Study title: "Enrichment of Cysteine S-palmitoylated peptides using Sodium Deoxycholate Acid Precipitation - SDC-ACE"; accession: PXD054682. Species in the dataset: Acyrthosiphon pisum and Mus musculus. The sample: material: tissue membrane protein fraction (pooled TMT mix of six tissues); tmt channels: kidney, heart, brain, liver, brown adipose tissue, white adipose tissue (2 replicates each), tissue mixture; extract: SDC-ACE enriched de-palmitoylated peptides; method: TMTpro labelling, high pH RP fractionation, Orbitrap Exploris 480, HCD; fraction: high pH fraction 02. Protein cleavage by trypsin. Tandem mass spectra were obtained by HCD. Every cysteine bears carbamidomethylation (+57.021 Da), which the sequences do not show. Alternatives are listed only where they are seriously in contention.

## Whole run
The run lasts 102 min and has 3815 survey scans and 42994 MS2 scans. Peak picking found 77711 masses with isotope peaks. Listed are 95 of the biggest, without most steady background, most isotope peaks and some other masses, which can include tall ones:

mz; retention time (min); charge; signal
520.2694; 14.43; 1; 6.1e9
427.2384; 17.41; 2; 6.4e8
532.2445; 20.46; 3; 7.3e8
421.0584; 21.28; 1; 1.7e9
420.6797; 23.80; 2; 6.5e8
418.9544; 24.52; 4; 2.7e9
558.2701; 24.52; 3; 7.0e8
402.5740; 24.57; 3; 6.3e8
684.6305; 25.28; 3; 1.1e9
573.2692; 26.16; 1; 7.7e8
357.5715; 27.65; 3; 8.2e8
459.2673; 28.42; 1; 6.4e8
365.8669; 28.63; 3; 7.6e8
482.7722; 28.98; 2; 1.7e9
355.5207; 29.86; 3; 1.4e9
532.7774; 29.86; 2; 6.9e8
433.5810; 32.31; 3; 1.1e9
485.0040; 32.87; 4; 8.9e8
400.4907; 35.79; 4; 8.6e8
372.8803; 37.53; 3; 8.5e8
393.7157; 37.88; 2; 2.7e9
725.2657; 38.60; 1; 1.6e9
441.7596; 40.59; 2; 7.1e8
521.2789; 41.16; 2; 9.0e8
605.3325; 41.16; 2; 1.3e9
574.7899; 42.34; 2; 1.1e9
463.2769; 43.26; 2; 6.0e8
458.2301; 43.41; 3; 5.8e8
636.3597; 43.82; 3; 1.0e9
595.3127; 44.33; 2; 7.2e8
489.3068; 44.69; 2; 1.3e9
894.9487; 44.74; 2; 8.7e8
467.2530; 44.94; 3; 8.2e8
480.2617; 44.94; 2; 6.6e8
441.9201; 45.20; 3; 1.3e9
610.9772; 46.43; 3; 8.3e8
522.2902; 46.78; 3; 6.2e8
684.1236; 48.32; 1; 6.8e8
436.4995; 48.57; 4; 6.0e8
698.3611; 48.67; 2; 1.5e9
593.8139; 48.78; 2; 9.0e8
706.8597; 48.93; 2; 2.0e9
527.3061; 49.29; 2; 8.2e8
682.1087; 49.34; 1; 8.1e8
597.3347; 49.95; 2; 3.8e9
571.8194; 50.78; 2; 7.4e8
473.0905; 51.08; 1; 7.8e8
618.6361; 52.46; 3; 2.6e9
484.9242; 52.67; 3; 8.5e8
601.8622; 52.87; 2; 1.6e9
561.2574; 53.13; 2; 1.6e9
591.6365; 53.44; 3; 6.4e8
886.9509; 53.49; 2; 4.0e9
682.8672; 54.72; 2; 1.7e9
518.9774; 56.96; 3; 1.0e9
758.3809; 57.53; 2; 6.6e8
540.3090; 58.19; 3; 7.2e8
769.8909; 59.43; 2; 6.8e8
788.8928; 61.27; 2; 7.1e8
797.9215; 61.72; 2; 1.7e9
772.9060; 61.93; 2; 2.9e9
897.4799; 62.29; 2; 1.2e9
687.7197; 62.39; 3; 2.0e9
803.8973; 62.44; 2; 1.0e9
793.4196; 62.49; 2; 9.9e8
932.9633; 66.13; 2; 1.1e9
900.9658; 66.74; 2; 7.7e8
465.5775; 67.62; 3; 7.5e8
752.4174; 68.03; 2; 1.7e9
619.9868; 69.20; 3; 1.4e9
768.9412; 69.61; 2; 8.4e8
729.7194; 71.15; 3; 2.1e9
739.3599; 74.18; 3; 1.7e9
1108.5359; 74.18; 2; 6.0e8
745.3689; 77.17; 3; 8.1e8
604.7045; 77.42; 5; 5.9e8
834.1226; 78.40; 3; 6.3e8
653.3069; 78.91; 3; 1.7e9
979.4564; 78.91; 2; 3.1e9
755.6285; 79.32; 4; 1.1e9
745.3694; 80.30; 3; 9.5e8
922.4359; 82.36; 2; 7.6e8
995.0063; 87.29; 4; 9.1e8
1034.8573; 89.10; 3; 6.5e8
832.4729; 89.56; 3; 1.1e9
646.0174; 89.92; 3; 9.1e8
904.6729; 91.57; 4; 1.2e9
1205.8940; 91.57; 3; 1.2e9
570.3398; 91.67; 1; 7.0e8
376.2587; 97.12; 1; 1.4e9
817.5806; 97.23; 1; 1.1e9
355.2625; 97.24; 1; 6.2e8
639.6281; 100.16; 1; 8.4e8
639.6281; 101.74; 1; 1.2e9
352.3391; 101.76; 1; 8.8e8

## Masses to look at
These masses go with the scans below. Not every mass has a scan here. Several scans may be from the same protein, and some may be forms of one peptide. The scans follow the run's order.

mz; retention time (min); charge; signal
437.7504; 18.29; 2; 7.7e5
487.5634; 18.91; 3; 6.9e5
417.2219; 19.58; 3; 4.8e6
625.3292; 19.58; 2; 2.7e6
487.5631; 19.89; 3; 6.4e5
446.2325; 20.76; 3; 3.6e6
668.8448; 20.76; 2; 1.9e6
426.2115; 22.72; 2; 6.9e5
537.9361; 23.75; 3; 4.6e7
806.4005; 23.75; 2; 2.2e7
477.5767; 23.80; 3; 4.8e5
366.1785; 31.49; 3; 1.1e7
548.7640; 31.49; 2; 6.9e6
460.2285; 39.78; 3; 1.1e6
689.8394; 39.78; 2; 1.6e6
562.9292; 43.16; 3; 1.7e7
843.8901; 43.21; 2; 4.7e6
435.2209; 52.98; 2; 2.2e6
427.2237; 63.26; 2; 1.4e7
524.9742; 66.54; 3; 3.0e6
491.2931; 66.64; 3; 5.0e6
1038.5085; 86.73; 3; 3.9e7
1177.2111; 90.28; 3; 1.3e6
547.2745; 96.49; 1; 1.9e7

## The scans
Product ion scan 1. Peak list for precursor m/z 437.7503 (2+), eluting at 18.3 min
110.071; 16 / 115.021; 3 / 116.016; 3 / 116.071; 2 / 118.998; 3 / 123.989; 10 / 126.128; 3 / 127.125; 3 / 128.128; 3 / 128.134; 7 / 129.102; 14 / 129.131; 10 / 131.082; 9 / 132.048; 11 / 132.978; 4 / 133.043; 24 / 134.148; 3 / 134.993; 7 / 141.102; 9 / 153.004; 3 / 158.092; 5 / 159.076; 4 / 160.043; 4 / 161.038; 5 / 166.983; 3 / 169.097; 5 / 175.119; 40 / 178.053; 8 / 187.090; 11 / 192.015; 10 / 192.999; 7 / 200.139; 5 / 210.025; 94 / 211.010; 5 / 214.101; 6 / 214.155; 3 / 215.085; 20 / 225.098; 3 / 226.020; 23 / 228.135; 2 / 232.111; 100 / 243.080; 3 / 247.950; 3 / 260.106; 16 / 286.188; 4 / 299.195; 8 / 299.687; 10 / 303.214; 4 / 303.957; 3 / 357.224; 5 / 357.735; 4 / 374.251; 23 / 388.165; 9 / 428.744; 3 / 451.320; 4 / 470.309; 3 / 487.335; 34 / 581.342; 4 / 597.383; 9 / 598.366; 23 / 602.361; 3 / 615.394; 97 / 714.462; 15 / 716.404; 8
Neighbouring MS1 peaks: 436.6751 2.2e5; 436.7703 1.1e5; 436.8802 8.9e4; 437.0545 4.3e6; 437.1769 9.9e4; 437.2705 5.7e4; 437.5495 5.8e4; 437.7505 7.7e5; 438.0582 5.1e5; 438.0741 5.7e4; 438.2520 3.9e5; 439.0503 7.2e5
Matched peaks:
y1 +R 175.119
y2 +K 303.214
y3 +A 374.251
y4 +I 487.335
y5 +Q 615.394
y6 +V 714.462
y6++ 357.735
b2 +CV 260.106
b3 +Q 388.165
y1-NH3 158.092
y2-NH3 286.188
y3-NH3 357.224
y4-NH3 470.309
y5-NH3 598.366
y5-NH3++ 299.687
a1 133.043
a2 232.111
p-H2O++ 428.744
internal AK 200.139
internal VQ 228.135
Match: CVQIAKR
Match confidence: near certain
Other candidates: none close
From: 1-acyl-sn-glycerol-3-phosphate acyltransferase beta (Agpat2, Q8K3K7)

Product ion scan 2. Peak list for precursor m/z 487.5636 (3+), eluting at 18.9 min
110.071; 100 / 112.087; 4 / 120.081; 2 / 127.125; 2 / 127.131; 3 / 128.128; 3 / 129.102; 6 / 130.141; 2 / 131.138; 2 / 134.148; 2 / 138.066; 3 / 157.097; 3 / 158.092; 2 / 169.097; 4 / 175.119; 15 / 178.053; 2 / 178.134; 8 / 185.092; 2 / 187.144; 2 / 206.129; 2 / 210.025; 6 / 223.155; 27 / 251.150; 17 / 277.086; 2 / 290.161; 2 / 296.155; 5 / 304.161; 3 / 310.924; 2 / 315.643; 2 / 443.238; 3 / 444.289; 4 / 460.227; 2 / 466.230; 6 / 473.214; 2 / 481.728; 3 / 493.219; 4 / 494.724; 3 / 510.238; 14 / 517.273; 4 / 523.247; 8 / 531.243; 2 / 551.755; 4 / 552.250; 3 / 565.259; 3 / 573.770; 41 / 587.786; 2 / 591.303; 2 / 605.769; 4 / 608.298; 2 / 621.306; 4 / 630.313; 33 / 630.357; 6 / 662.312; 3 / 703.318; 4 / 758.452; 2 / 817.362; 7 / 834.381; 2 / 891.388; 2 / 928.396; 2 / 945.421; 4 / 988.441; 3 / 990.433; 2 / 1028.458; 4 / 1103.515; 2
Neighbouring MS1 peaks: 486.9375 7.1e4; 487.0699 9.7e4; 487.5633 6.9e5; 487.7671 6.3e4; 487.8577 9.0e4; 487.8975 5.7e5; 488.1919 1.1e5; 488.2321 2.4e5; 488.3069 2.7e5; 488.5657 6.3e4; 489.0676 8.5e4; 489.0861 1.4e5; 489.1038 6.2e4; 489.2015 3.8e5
Matched peaks:
y1 +R 175.119
y2 +E 304.161
y4 +MR 591.303
y4++ 296.155
y6 +NE 834.381
y7++ +Q 481.728
y9++ +TM[+15.9949] 605.769
y10++ +L 662.312
b2 +HL 251.150
y1-NH3 158.092
y3-NH3 443.238
y5-NH3 703.318
y6-NH3 817.362
y7-NH3 945.421
y7-NH3++ 473.214
y9-CH4SO++ 573.770
y10-CH4SO++ 630.313
a2 223.155
p-CH4SO+++ 466.230
imm(H) 110.071
imm(R-NH3) 112.087
Match: HLTM[+15.9949]QNEMRER
Match confidence: near certain
Other candidates: none close
From: Plasminogen receptor (KT) (Plgrkt, Q9D3P8)

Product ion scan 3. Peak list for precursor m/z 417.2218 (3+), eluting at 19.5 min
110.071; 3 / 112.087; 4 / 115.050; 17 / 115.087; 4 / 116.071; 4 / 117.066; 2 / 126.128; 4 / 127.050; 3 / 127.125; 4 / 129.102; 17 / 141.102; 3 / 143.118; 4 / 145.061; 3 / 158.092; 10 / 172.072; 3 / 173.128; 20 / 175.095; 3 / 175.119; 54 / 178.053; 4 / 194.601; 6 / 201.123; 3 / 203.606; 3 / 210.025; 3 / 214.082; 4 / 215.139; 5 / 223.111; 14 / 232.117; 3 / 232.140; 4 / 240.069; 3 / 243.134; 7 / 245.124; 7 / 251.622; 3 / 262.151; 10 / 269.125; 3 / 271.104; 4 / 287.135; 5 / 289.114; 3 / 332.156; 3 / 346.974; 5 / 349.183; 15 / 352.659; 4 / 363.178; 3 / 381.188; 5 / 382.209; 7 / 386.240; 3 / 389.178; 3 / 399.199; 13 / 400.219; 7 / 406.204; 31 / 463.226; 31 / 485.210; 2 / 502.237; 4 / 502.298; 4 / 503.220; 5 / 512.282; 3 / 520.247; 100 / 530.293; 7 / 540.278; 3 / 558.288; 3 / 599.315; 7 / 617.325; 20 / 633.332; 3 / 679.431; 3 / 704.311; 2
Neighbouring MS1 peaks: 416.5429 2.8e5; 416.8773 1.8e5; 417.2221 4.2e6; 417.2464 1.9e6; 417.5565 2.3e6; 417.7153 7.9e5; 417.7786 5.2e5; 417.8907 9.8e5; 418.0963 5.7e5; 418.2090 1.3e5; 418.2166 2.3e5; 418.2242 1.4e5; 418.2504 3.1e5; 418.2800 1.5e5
Matched peaks:
y1 +R 175.119
y2 +S 262.151
y3 +S 349.183
y3++ 175.095
y4 +G 406.204
y4++ 203.606
y5 +G 463.226
y5++ 232.117
y6 +G 520.247
y7 +L 633.332
b2 +SI 201.123
b4 +KG 386.240
b7 +SSG 617.325
y1-NH3 158.092
y2-NH3 245.124
y3-NH3 332.156
y4-NH3 389.178
y4-H2O++ 194.601
y5-H2O++ 223.111
y6-H2O 502.237
y6-NH3 503.220
y6-H2O++ 251.622
b7-H2O 599.315
a2 173.128
internal GG 115.050
internal GS-CO 117.066
internal GS-H2O 127.050
internal GS 145.061
internal GGG 172.072
internal GSSG 289.114
imm(R-NH3) 112.087
Match: SIKGSSGLGGGSSR
Match confidence: very likely
Other candidates: none close
From: Keratin, type I cytoskeletal 17 (Krt17, Q9QWL7) (or a close relative), a common contaminant

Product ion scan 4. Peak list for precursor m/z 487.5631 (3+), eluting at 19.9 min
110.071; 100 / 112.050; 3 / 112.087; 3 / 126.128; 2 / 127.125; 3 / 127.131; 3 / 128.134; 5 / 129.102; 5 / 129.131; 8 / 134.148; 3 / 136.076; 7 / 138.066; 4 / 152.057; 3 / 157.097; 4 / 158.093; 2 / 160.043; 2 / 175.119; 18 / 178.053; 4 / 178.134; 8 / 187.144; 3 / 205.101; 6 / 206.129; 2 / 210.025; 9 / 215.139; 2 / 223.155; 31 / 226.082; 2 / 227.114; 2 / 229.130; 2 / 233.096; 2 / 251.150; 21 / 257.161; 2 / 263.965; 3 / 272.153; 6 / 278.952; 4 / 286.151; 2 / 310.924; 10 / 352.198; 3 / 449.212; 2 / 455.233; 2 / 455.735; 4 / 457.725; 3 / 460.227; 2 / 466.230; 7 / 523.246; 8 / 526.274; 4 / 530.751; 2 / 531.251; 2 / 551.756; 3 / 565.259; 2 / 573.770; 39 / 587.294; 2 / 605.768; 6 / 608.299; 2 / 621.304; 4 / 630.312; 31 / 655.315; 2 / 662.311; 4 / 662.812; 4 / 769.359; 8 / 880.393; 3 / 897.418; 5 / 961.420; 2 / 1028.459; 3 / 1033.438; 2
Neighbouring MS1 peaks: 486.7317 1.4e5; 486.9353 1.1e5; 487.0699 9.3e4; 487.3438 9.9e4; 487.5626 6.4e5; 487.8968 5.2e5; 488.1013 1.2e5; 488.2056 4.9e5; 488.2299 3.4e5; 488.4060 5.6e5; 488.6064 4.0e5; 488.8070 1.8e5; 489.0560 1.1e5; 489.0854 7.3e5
The same precursor as scan 2. A modification may sit on another residue here, which would move the fragments between the two sites. Shared peaks include scan 2's b2, y1, y9++ and y10++.
Matched peaks:
y1 +R 175.119
y9++ 605.768
y10++ +L 662.311
b2 +HL 251.150
b3 +T 352.198
y1-NH3 158.093
y2-H2O 286.151
y7-NH3 961.420
y9-CH4SO++ 573.770
y10-CH4SO++ 630.312
a2 223.155
p-CH4SO+++ 466.230
internal LT-CO 187.144
internal TM-CO 205.101
internal LT 215.139
internal TM 233.096
imm(H) 110.071
imm(R-NH3) 112.087
y10++ iso1 662.812
Match: HLTMQNEM[+15.9949]RER
Match confidence: likely
Other candidates: HLTM[+15.9949]QNEMRER (long shot)
From: Plasminogen receptor (KT) (Plgrkt, Q9D3P8)

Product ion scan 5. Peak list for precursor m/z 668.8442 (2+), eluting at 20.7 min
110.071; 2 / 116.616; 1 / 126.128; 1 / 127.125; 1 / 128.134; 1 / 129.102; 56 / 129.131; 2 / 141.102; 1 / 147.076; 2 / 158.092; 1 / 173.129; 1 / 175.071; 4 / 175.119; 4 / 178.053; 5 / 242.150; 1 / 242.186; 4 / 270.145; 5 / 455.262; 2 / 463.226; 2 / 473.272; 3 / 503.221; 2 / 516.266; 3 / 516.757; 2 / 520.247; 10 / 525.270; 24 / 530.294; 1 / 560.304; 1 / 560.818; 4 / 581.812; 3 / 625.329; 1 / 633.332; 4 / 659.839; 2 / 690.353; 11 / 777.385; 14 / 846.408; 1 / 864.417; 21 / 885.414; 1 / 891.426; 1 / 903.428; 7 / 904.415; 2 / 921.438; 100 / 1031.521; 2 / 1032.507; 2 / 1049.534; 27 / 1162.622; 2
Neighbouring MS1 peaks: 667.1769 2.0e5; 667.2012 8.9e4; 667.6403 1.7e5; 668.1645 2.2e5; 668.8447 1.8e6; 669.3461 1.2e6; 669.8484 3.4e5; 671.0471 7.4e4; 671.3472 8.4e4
Relative to scan 3, this peptide measures about 87.03 Da heavier. Recurring here: scan 3's y1, y5, y6 and y7. Moved by the same mass: scan 3's b4 to 473.272 (b5 here).
Matched peaks:
y1 +R 175.119
y5 463.226
y6 +G 520.247
y7 +L 633.332
y8 +G 690.353
y9 +S 777.385
y10 +S 864.417
y11 +G 921.438
y12 +K 1049.534
y12++ 525.270
y13 +I 1162.622
y13++ 581.812
y14++ +S 625.329
b2 +SS 175.071
b5 +IKG 473.272
b6 +S 560.304
y1-NH3 158.092
y6-NH3 503.221
y10-H2O 846.408
y11-H2O 903.428
y11-NH3 904.415
y12-H2O 1031.521
y12-NH3 1032.507
y12-H2O++ 516.266
y12-NH3++ 516.757
b3-H2O 270.145
b5-H2O 455.262
a2 147.076
p-H2O++ 659.839
internal IK 242.186
Match: SSIKGSSGLGGGSSR
Match confidence: near certain
Other candidates: none close
From: Keratin, type I cytoskeletal 17 (Krt17, Q9QWL7) (or a close relative), a common contaminant

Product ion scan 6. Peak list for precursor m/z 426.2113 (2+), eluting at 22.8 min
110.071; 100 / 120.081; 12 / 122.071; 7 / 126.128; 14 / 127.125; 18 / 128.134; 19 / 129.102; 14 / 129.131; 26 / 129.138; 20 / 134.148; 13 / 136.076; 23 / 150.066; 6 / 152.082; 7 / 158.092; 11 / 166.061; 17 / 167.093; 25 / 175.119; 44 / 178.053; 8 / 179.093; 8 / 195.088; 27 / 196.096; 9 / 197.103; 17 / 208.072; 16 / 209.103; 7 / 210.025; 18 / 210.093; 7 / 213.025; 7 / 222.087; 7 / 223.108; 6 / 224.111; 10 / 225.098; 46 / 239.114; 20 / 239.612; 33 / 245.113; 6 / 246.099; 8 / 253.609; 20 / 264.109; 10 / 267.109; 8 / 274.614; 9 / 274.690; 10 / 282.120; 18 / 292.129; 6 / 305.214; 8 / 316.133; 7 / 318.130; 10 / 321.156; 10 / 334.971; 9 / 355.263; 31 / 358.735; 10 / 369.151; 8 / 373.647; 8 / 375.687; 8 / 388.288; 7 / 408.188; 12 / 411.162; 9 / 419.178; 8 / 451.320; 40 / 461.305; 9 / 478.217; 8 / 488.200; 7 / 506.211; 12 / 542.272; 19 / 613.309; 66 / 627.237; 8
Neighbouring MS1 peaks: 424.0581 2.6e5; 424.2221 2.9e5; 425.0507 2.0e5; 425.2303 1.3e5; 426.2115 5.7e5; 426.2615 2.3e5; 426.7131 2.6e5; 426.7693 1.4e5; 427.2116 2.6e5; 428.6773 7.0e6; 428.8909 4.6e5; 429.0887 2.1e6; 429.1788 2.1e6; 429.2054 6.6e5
Matched peaks:
y1 +R 175.119
y4 +GFY 542.272
y5 +A 613.309
y6++ +H 375.687
b2 +TH 239.114
y1-NH3 158.092
y2-NH3 321.156
imm(H) 110.071
imm(F) 120.081
imm(Y) 136.076
Match: THAGFYR
Match confidence: very likely
Other candidates: none close
From: Protein sidekick-2 (Sdk2, Q6V4S5)

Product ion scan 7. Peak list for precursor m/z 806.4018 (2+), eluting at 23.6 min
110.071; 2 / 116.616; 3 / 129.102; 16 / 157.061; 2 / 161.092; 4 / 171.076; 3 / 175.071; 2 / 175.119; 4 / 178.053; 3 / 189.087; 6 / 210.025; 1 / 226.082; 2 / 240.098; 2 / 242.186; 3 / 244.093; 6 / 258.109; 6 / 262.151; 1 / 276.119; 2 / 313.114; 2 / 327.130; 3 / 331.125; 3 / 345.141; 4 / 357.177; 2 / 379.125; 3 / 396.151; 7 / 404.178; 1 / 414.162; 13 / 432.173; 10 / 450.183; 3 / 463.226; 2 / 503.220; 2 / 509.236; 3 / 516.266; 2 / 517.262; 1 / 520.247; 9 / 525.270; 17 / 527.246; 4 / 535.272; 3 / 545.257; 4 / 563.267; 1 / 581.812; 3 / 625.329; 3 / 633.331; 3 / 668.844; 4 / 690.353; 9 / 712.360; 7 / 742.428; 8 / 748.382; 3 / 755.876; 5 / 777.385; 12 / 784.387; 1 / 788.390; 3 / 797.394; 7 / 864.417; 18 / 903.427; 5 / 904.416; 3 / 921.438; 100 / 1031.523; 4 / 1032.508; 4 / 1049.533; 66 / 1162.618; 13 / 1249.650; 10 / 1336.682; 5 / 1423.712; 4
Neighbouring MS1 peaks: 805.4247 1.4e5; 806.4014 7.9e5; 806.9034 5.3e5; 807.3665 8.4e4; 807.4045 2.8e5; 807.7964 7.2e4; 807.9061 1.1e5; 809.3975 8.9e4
Compared with scan 5, the neutral mass is about 275.12 Da heavier. The peaks in common include that scan's y9, y10, y11, y12, y12++, y13, y13++ and y14++. Shifted by that mass: that scan's b2 to 450.183 (b5 here), b5 to 748.382 (b8 here).
Matched peaks:
y1 +R 175.119
y2 +S 262.151
y5 +GGS 463.226
y6 +G 520.247
y7 +L 633.331
y8 +G 690.353
y9 +S 777.385
y10 +S 864.417
y11 +G 921.438
y12 +K 1049.533
y12++ 525.270
y13 +I 1162.618
y13++ 581.812
y14 +S 1249.650
y14++ 625.329
y15 +S 1336.682
y15++ 668.844
y16 +S 1423.712
y16++ 712.360
y17++ +S 755.876
b2 +TS 189.087
b3 +S 276.119
b5 +SS 450.183
b6 +I 563.267
b8 +KG 748.382
y6-NH3 503.220
y11-H2O 903.427
y11-NH3 904.416
y12-H2O 1031.523
y12-NH3 1032.508
y12-H2O++ 516.266
b2-H2O 171.076
b3-H2O 258.109
b4-H2O 345.141
b5-H2O 432.173
b6-H2O 545.257
a2 161.092
a6 535.272
p-H2O++ 797.394
internal SS-H2O 157.061
internal SS 175.071
internal IK 242.186
Match: TSSSSIKGSSGLGGGSSR
Match confidence: near certain
Other candidates: none close
From: Keratin, type I cytoskeletal 17 (Krt17, Q9QWL7) (or a close relative), a common contaminant

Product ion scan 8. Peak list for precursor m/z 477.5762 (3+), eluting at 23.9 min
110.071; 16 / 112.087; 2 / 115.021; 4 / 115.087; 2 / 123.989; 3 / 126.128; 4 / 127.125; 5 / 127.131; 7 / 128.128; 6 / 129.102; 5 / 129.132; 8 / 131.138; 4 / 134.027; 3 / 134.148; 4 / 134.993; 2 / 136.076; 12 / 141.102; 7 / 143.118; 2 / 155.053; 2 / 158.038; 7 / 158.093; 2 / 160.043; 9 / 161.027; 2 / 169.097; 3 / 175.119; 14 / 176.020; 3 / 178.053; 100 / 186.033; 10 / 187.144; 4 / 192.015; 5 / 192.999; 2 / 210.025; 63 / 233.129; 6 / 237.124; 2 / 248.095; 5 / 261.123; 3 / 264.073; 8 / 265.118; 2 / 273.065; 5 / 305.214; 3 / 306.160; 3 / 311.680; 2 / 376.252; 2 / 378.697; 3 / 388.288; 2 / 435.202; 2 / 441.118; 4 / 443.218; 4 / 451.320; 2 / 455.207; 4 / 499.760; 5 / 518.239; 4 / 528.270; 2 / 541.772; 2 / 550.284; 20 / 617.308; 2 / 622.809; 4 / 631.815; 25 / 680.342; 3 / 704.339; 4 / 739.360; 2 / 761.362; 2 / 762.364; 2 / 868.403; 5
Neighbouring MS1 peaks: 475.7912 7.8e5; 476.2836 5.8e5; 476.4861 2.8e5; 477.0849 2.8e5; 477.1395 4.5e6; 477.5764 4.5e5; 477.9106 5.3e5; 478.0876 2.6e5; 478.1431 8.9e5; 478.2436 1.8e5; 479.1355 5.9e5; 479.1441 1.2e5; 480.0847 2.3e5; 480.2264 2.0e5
Matched peaks:
y1 +R 175.119
y6++ 378.697
y7++ +E 443.218
y8++ +I 499.760
y9++ +T 550.284
y10++ +Y 631.815
y11++ +P 680.342
b2 +AP 169.097
y1-NH3 158.093
y6-NH3 739.360
y7-NH3 868.403
y9-NH3++ 541.772
y10-H2O++ 622.809
a2 141.102
imm(H) 110.071
imm(R-NH3) 112.087
imm(Y) 136.076
Match: APYTIENSSHRR
Match confidence: near certain
Other candidates: none close
From: Bifunctional apoptosis regulator (Bfar, Q8R079)

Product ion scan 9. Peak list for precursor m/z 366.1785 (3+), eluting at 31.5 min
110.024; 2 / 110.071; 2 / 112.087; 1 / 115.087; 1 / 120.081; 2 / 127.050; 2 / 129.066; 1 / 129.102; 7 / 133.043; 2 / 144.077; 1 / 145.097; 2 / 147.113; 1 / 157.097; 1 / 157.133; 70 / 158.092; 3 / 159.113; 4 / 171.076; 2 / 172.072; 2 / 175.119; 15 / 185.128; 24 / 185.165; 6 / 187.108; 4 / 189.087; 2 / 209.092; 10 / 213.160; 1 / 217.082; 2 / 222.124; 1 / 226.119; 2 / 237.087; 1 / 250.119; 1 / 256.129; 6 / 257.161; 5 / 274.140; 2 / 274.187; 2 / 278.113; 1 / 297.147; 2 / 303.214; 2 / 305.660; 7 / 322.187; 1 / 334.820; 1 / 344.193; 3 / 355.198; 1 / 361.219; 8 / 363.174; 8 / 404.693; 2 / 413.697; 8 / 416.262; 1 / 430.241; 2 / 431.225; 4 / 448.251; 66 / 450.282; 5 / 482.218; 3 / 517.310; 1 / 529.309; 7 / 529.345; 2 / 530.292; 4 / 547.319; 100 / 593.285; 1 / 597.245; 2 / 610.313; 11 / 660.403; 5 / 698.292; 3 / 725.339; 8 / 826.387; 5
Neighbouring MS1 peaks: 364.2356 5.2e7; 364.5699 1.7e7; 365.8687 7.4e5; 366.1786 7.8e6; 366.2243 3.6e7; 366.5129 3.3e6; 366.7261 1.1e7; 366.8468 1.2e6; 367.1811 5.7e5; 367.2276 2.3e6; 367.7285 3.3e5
Matched peaks:
y1 +K 147.113
y2 +R 303.214
y3 +F 450.282
y4 +C 610.313
y4++ 305.660
y5 +D 725.339
y5++ 363.174
y6 +T 826.387
y6++ 413.697
b2 +NG 172.072
y1-H2O 129.102
y4-NH3 593.285
y4-NH3++ 297.147
y6-H2O++ 404.693
a2 144.077
imm(R-NH3) 112.087
imm(F) 120.081
imm(C(cam)) 133.043
Match: NGVTDCFRK
Match confidence: very likely
Other candidates: none close
From: Electrogenic aspartate/glutamate antiporter SLC25A13, mitochondrial (Slc25a13, Q9QXX4)

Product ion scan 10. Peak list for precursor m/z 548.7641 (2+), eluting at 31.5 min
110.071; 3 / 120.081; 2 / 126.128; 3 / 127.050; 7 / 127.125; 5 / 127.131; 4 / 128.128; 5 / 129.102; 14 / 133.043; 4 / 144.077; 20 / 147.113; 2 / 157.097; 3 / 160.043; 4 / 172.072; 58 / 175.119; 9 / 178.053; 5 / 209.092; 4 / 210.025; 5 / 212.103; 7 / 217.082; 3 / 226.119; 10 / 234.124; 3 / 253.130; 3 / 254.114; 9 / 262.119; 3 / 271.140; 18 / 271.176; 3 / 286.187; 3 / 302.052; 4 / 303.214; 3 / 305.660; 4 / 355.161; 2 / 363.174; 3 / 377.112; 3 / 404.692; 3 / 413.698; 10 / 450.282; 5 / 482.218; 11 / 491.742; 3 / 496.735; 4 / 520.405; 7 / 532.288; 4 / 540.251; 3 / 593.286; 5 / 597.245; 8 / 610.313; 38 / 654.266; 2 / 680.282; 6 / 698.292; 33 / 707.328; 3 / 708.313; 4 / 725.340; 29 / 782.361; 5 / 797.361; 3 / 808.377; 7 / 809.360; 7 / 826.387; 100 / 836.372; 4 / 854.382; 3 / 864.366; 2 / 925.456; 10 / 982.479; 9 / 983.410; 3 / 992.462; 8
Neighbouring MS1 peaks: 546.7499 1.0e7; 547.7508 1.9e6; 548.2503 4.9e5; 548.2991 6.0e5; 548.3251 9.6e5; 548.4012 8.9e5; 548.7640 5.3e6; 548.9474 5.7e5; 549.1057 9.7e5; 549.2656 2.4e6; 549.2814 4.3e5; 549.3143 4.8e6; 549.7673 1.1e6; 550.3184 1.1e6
The same neutral mass as scan 9, in a different charge state and at about the same time. Shared peaks include that scan's y2, y3, y4, y4++, y5, y5++, y6 and y6++.
Matched peaks:
y1 +K 147.113
y2 +R 303.214
y3 +F 450.282
y4 +C 610.313
y4++ 305.660
y5 +D 725.340
y5++ 363.174
y6 +T 826.387
y6++ 413.698
y7 +V 925.456
y8 +G 982.479
y8++ 491.742
b2 +NG 172.072
b3 +V 271.140
y1-H2O 129.102
y2-NH3 286.187
y4-NH3 593.286
y5-H2O 707.328
y5-NH3 708.313
y6-H2O 808.377
y6-NH3 809.360
y6-H2O++ 404.692
b3-H2O 253.130
b3-NH3 254.114
b4-NH3 355.161
a2 144.077
p-NH3++ 540.251
internal GV 157.097
internal TD 217.082
internal TDC 377.112
imm(F) 120.081
imm(C(cam)) 133.043
Match: NGVTDCFRK
Match confidence: near certain
Other candidates: none close
From: Electrogenic aspartate/glutamate antiporter SLC25A13, mitochondrial (Slc25a13, Q9QXX4)

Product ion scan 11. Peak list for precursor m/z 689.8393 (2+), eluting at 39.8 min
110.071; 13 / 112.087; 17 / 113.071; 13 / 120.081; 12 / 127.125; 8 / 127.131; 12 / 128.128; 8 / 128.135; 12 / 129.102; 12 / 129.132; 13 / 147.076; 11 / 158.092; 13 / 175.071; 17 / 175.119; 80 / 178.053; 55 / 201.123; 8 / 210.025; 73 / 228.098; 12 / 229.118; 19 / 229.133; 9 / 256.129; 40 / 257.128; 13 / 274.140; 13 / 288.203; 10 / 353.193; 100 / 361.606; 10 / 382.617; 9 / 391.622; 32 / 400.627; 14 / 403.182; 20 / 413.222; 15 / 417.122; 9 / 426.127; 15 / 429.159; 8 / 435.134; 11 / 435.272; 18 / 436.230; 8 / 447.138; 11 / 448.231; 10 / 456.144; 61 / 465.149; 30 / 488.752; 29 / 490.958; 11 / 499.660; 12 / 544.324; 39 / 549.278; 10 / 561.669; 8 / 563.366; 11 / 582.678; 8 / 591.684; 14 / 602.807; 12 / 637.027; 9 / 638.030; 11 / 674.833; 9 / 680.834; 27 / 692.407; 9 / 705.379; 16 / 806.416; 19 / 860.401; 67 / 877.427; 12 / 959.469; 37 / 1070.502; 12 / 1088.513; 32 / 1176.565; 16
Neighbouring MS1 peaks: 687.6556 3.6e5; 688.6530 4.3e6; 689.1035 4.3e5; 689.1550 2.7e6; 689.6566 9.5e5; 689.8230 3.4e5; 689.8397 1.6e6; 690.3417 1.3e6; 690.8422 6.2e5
Matched peaks:
y1 +R 175.119
y3 +SW 448.231
y5 +TR 705.379
y7 +GD 877.427
y8++ +V 488.752
y10++ +VE 602.807
b2 +SS 175.071
b3 +V 274.140
b4 +E 403.182
y1-NH3 158.092
y7-NH3 860.401
y8-NH3 959.469
y9-NH3 1088.513
b3-H2O 256.129
a2 147.076
p-H2O++ 680.834
imm(R-NH3) 112.087
Match: SSVEVGDTRSWR
Match confidence: near certain
Other candidates: none close
From: Gamma-aminobutyric acid receptor subunit gamma-2 (Gabrg2, P22723)

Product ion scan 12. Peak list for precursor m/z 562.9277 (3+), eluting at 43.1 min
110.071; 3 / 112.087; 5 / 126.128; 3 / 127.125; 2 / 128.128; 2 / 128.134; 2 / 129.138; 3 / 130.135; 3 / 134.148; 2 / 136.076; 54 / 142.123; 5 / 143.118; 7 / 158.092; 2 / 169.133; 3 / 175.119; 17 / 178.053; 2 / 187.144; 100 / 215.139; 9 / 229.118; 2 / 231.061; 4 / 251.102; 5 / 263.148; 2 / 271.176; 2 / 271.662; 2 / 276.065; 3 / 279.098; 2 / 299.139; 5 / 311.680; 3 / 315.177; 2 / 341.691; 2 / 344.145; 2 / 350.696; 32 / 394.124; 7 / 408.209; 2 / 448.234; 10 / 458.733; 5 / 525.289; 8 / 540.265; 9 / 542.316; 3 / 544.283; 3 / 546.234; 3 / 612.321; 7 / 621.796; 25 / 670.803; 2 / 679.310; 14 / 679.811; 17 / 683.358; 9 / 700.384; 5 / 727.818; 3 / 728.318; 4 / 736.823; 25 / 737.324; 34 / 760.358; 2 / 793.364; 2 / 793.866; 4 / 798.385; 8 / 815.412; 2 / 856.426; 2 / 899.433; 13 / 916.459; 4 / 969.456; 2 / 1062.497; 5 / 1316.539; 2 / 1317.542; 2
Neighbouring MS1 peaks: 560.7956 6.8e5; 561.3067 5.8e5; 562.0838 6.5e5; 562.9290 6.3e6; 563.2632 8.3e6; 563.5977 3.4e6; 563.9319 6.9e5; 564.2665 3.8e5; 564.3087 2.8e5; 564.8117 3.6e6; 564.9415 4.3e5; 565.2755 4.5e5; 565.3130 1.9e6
Matched peaks:
y1 +R 175.119
y4 +PNR 542.316
y4++ 271.662
y5++ +S 315.177
y6 +A 700.384
y6++ 350.696
y7 +D 815.412
y7++ 408.209
y8 +T 916.459
y8++ 458.733
y9++ +Y 540.265
y10++ +Y 621.796
y11++ +D 679.310
y12++ +D 736.823
y13++ +L 793.364
b2 +TL 215.139
y1-NH3 158.092
y4-NH3 525.289
y4-NH3++ 263.148
y5-NH3 612.321
y6-NH3 683.358
y6-H2O++ 341.691
y7-NH3 798.385
y8-NH3 899.433
y9-NH3 1062.497
y11-NH3++ 670.803
y12-H2O++ 727.818
a2 187.144
internal LD 229.118
internal DD 231.061
internal DY-CO 251.102
internal DY 279.098
internal LDD 344.145
internal DDY 394.124
imm(R-NH3) 112.087
imm(Y) 136.076
y11++ iso1 679.811
y12-H2O++ iso1 728.318
y12++ iso1 737.324
y13++ iso1 793.866
Match: TLDDYYTDASPNRR
Match confidence: near certain
Other candidates: none close
From: Phospholipase ABHD3 (Abhd3, Q91ZH7)

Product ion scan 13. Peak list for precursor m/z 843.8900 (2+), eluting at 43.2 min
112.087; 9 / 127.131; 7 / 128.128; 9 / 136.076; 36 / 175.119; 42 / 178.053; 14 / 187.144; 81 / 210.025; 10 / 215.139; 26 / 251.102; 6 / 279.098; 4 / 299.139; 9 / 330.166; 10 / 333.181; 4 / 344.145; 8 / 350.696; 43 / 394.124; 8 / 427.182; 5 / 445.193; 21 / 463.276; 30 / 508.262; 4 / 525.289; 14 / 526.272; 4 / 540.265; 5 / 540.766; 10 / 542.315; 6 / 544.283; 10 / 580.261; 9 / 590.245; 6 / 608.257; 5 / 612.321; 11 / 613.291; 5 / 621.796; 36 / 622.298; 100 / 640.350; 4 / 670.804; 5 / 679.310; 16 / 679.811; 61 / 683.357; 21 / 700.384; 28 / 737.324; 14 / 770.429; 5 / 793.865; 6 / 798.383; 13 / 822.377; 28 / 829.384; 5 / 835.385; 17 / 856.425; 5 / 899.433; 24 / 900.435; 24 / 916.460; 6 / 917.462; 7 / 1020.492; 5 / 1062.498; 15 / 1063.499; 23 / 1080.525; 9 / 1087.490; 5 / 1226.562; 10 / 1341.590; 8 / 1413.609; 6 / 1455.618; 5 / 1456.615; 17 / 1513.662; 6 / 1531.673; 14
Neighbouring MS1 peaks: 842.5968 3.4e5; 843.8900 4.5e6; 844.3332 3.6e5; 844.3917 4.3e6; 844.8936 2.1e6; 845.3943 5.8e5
The same neutral mass as scan 12, at another charge and at about the same time. Shared peaks include scan 12's b2, y1, y4, y6, y8, y9++, y10++ and y11++.
Matched peaks:
y1 +R 175.119
y4 +PNR 542.315
y6 +AS 700.384
y8 +TD 916.460
y9++ +Y 540.265
y10++ +Y 621.796
y11++ +D 679.310
b2 +TL 215.139
b3 +D 330.166
b4 +D 445.193
b5 +Y 608.257
y4-NH3 525.289
y5-NH3 612.321
y6-NH3 683.357
y7-NH3 798.383
y8-NH3 899.433
y9-NH3 1062.498
y12-NH3 1455.618
b4-H2O 427.182
b5-H2O 590.245
a2 187.144
a5 580.261
internal DY-CO 251.102
internal DY 279.098
internal LDD 344.145
internal DDY 394.124
imm(R-NH3) 112.087
imm(Y) 136.076
y8-NH3 iso1 900.435
Match: TLDDYYTDASPNRR
Match confidence: near certain
Other candidates: none close
From: Phospholipase ABHD3 (Abhd3, Q91ZH7)

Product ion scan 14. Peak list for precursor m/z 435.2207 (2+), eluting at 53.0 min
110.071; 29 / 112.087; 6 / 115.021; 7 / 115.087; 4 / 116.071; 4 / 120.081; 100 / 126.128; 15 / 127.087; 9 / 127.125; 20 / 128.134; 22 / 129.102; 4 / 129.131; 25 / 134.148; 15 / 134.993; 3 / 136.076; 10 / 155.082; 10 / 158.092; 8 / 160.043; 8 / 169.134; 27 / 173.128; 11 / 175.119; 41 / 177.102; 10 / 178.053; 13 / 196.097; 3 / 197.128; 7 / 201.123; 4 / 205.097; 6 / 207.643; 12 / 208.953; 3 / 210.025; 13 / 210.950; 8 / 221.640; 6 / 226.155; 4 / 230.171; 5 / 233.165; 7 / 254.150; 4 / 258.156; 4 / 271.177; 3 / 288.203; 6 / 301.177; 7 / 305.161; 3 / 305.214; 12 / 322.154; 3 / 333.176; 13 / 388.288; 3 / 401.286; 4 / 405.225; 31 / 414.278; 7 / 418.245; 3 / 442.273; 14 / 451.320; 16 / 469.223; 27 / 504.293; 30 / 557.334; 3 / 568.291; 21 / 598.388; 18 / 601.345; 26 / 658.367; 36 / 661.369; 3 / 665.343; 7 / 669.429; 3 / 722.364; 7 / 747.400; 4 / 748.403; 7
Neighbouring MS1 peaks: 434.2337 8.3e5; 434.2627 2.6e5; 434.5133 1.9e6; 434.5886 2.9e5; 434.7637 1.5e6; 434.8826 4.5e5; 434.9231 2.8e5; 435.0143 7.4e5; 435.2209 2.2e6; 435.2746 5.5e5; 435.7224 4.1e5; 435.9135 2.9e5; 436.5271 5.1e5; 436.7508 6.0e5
Matched peaks:
y1 +R 175.119
y2 +M[+15.9949] 322.154
y3 +F 469.223
y4 +V 568.291
y5 +P 665.343
y5++ 333.176
y6 +G 722.364
b2 +FG 205.097
y1-NH3 158.092
y2-CH4SO 258.156
y3-CH4SO 405.225
y4-CH4SO 504.293
y5-CH4SO 601.345
y5-CH4SO++ 301.177
y6-CH4SO 658.367
a2 177.102
internal GPV 254.150
imm(R-NH3) 112.087
imm(F) 120.081
Match: FGPVFM[+15.9949]R
Match confidence: near certain
Other candidates: none close
From: Pentatricopeptide repeat-containing protein 2, mitochondrial (Ptcd2, Q8R3K3)

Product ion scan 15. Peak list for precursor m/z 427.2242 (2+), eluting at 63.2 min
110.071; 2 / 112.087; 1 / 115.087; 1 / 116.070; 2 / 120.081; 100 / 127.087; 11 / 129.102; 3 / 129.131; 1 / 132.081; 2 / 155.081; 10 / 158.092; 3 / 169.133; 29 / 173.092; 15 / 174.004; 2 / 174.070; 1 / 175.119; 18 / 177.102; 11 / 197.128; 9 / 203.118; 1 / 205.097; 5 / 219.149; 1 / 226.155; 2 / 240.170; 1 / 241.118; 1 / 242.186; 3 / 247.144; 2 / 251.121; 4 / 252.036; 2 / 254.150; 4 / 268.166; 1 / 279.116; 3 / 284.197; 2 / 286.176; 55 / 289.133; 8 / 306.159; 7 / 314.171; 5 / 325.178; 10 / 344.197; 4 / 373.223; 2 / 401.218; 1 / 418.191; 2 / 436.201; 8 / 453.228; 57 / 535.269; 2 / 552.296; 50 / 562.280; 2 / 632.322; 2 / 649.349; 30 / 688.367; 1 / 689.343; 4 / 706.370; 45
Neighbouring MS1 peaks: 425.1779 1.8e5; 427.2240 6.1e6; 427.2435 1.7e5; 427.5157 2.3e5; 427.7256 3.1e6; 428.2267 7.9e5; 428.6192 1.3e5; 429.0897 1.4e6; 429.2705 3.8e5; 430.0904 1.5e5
Against scan 14, this peptide measures about 15.99 Da lighter. Recurring here: scan 14's b2 and y1. Moved by the same mass, divided by the ion's charge: scan 14's y2 to 306.159, y3 to 453.228, y4 to 552.296, y5 to 649.349, y5++ to 325.178.
Matched peaks:
y1 +R 175.119
y2 +M 306.159
y3 +F 453.228
y4 +V 552.296
y5 +P 649.349
y5++ 325.178
y6 +G 706.370
b2 +FG 205.097
b4 +PV 401.218
y1-NH3 158.092
y2-NH3 289.133
y3-NH3 436.201
y4-NH3 535.269
y5-NH3 632.322
y6-NH3 689.343
a2 177.102
a4 373.223
internal GP-CO 127.087
internal GP 155.081
internal PV-CO 169.133
internal PV 197.128
internal VF-CO 219.149
internal VF 247.144
internal FM-CO 251.121
internal GPV 254.150
internal FM 279.116
internal PVF 344.197
imm(R-NH3) 112.087
imm(F) 120.081
Match: FGPVFMR
Match confidence: near certain
Other candidates: none close
From: Pentatricopeptide repeat-containing protein 2, mitochondrial (Ptcd2, Q8R3K3)

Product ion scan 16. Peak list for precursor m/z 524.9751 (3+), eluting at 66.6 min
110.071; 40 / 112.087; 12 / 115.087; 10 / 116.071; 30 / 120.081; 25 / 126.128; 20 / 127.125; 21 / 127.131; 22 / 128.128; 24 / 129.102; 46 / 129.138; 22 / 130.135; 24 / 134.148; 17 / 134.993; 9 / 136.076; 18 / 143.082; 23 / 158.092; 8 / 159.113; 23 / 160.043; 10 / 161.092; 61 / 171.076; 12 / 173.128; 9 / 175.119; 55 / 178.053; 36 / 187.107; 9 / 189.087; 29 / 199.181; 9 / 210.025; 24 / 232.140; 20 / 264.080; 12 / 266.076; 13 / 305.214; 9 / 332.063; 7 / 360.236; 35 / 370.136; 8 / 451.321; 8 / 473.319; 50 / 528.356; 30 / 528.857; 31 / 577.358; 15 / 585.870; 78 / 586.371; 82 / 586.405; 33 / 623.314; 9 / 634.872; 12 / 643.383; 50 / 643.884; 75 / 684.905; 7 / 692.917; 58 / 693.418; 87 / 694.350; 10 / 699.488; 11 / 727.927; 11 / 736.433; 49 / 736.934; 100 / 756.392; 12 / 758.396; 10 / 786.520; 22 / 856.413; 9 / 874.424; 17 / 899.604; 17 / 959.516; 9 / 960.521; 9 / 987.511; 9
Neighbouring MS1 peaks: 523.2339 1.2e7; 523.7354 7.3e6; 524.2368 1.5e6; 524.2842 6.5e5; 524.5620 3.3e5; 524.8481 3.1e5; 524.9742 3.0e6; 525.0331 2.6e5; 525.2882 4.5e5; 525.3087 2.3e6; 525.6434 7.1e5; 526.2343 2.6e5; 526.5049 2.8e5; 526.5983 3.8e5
Matched peaks:
y1 +R 175.119
y2 +G 232.140
y3 +K 360.236
y4 +L 473.319
y5 +L 586.405
y6 +I 699.488
y7 +S 786.520
y8 +L 899.604
y9++ +R 528.356
y10++ +D 585.870
y11++ +D 643.383
y12++ +V 692.917
y13++ +S 736.433
b2 +TS 189.087
b8 874.424
b9 +I 987.511
y1-NH3 158.092
y10-NH3++ 577.358
y11-NH3++ 634.872
y13-NH3++ 727.927
b2-H2O 171.076
b8-H2O 856.413
a2 161.092
a9 959.516
internal SV-CO 159.113
internal SV 187.107
imm(R-NH3) 112.087
y9++ iso1 528.857
y10++ iso1 586.371
y11++ iso1 643.884
y12++ iso1 693.418
a9 iso1 960.521
Match: TSVDDRLSILLKGR
Match confidence: near certain
Other candidates: none close
From: Popeye domain-containing protein 1 (Popdc1, Q9ES83)

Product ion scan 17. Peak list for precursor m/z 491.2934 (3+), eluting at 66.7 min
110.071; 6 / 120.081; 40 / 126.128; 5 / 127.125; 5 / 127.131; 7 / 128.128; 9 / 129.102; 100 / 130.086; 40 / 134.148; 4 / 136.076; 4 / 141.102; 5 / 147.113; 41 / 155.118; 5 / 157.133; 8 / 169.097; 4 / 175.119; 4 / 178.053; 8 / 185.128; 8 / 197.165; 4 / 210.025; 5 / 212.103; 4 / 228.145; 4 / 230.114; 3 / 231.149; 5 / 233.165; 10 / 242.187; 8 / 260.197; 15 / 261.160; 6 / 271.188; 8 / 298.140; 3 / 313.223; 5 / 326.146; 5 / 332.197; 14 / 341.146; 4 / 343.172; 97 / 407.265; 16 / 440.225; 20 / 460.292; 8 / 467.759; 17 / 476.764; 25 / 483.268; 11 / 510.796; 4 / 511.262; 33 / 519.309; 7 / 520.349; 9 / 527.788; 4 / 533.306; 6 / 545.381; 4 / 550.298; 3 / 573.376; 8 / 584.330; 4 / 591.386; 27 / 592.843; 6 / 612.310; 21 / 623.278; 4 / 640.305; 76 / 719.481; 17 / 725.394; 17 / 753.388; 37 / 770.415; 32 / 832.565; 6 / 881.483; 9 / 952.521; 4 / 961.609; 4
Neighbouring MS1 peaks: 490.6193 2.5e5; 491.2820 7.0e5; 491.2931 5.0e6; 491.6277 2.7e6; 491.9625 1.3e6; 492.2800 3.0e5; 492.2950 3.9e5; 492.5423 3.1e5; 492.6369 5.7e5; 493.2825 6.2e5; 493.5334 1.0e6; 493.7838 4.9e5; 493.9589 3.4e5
Matched peaks:
y1 +K 147.113
y2 +L 260.197
y3 +F 407.265
y4 +I 520.349
y5 +A 591.386
y6 +K 719.481
y7 +L 832.565
y8 +E 961.609
b2 +RA 228.145
b3 +D 343.172
b4 +P 440.225
b5 +A 511.262
b6 +E 640.305
b7 +L 753.388
b8 +K 881.483
b9 +A 952.521
b9++ 476.764
b10++ +I 533.306
y1-H2O 129.102
y1-NH3 130.086
y2-H2O 242.187
b3-NH3 326.146
b4-NH3++ 212.103
b6-NH3 623.278
b9-H2O++ 467.759
a5 483.268
a6 612.310
a7 725.394
internal PA-CO 141.102
internal AI-CO 157.133
internal PA 169.097
internal AI 185.128
internal IF-CO 233.165
internal IF 261.160
internal PAE 298.140
internal LKA 313.223
internal AIF 332.197
internal KAIF 460.292
imm(F) 120.081
Match: RADPAELKAIFLK
Match confidence: near certain
Other candidates: none close
From: Electrogenic aspartate/glutamate antiporter SLC25A13, mitochondrial (Slc25a13, Q9QXX4)

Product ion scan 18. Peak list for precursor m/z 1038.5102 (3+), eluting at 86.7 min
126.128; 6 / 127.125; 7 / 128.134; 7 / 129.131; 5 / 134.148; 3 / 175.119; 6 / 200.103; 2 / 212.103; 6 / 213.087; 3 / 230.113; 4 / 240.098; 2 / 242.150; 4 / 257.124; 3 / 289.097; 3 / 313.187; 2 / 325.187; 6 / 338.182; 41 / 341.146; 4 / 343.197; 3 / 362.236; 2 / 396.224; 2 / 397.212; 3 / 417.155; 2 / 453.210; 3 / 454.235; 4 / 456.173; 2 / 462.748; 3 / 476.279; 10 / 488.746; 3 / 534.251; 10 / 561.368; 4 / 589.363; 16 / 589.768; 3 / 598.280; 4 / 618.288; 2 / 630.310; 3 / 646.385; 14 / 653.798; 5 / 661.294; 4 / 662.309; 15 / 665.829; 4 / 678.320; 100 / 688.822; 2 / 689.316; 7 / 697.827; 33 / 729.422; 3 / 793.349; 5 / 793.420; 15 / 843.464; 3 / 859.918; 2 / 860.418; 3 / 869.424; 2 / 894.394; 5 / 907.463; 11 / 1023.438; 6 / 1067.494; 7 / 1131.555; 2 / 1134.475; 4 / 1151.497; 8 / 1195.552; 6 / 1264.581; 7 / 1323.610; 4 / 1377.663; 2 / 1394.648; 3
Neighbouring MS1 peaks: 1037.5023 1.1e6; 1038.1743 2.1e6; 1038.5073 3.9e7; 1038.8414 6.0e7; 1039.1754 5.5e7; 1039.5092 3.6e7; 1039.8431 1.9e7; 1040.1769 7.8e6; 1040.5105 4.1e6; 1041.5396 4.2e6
Matched peaks:
y1 +R 175.119
b12 1195.552
b12++ 598.280
b13 +Q 1323.610
b13++ 662.309
b12-NH3++ 589.768
b13-NH3++ 653.798
Match: SGNATQSVEALHQLASSYFVDRDGTM[+15.9949]RR isolated at M+1
Match confidence: toss-up
Other candidates: none close
From: BMP/retinoic acid-inducible neural-specific protein 1 (Brinp1, Q920P3), if the peptide is right

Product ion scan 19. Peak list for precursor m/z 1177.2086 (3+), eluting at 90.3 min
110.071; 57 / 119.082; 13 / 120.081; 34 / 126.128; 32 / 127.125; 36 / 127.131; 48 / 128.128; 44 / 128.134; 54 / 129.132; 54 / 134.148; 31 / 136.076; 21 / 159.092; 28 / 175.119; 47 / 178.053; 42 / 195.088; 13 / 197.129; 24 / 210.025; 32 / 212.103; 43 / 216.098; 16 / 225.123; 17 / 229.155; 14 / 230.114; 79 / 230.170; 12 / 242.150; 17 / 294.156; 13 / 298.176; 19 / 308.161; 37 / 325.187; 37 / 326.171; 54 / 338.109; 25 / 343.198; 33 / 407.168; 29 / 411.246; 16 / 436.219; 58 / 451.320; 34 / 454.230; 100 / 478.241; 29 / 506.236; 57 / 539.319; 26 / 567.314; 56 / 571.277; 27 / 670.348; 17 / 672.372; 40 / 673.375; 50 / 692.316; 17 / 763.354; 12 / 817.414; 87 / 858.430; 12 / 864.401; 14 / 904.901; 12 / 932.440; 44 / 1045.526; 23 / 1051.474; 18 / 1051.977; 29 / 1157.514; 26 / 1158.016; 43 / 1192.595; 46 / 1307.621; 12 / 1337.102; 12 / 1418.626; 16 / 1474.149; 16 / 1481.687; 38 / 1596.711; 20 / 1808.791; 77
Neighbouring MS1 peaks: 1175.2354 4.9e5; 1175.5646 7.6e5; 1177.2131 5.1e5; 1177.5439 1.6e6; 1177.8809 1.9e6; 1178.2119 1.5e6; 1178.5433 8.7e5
Matched peaks:
y1 +R 175.119
y3 +HV 411.246
y4 +C 571.277
y5 +V 670.348
y6 +F 817.414
y7 +D 932.440
y8 +L 1045.526
y9 +F 1192.595
y10 +D 1307.621
y12 +SS 1481.687
y13 +D 1596.711
y15 +PD 1808.791
y15++ 904.901
y18++ +HGV 1051.474
y20++ +PD 1157.514
b2 +[-17.0265]-QL 225.123
b3 +T 326.171
b4 +Q 454.230
b5 +I 567.314
b7 +QY 858.430
b3-H2O 308.161
b4-H2O 436.219
a2 197.129
a3 298.176
a5 539.319
internal HG 195.088
internal TQ-H2O 212.103
internal TQ 230.114
internal QI 242.150
internal HGV 294.156
internal LTQ-H2O 325.187
internal LTQ 343.198
internal PDHG 407.168
internal PDHGV 506.236
imm(H) 110.071
imm(F) 120.081
imm(Y) 136.076
imm(W) 159.092
y18++ iso1 1051.977
y20++ iso1 1158.016
Match: [-17.0265]-QLTQIQYTAWPDHGVPDDSSDFLDFVCHVR
Match confidence: near certain
Other candidates: none close
From: Tyrosine-protein phosphatase non-receptor type 4 (Ptpn4, Q9WU22)

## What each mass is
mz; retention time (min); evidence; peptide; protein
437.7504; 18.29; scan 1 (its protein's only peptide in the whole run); CVQIAKR; Agpat2 (rests on one peptide)
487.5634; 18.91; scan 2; HLTM[+15.9949]QNEMRER; Plgrkt
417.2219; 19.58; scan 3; SIKGSSGLGGGSSR; Krt17 (or a close relative), a contaminant
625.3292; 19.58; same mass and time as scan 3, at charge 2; SIKGSSGLGGGSSR; Krt17 (or a close relative), a contaminant
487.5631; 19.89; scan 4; HLTMQNEM[+15.9949]RER (site uncertain); Plgrkt
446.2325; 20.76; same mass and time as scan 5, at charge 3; SSIKGSSGLGGGSSR; Krt17 (or a close relative), a contaminant
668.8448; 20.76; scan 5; SSIKGSSGLGGGSSR; Krt17 (or a close relative), a contaminant
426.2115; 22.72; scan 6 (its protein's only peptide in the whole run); THAGFYR; Sdk2 (rests on one peptide)
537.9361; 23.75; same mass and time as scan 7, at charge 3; TSSSSIKGSSGLGGGSSR; Krt17 (or a close relative), a contaminant
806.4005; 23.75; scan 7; TSSSSIKGSSGLGGGSSR; Krt17 (or a close relative), a contaminant
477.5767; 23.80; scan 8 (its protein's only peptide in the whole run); APYTIENSSHRR; Bfar (rests on one peptide)
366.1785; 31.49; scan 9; NGVTDCFRK; Slc25a13
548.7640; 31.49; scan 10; NGVTDCFRK; Slc25a13
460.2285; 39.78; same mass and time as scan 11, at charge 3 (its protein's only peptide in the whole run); SSVEVGDTRSWR; Gabrg2 (rests on one peptide)
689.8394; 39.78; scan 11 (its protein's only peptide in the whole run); SSVEVGDTRSWR; Gabrg2 (rests on one peptide)
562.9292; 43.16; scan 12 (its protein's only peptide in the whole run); TLDDYYTDASPNRR; Abhd3 (rests on one peptide)
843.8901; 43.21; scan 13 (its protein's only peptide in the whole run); TLDDYYTDASPNRR; Abhd3 (rests on one peptide)
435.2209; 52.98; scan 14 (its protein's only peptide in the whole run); FGPVFM[+15.9949]R; Ptcd2 (rests on one peptide)
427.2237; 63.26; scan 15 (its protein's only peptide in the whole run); FGPVFMR; Ptcd2 (rests on one peptide)
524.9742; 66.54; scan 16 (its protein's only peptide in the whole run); TSVDDRLSILLKGR; Popdc1 (rests on one peptide)
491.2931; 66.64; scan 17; RADPAELKAIFLK; Slc25a13
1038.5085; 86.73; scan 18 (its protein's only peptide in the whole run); SGNATQSVEALHQLASSYFVDRDGTM[+15.9949]RR isolated at M+1 (only a guess); Brinp1, if the peptide is right (rests on one peptide)
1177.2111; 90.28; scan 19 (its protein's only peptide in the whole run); [-17.0265]-QLTQIQYTAWPDHGVPDDSSDFLDFVCHVR; Ptpn4 (rests on one peptide)
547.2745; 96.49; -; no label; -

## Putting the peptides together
- Scans 3, 5 and 7: 3 peptides of Keratin, type I cytoskeletal 17 (Krt17, Q9QWL7), a common contaminant. These scans cover residues 9-26 of its 433 residues.
- Scans 9, 10 and 17: 2 peptides of Electrogenic aspartate/glutamate antiporter SLC25A13, mitochondrial (Slc25a13, Q9QXX4). These scans cover residues 11-23 and 561-569 of its 676 residues.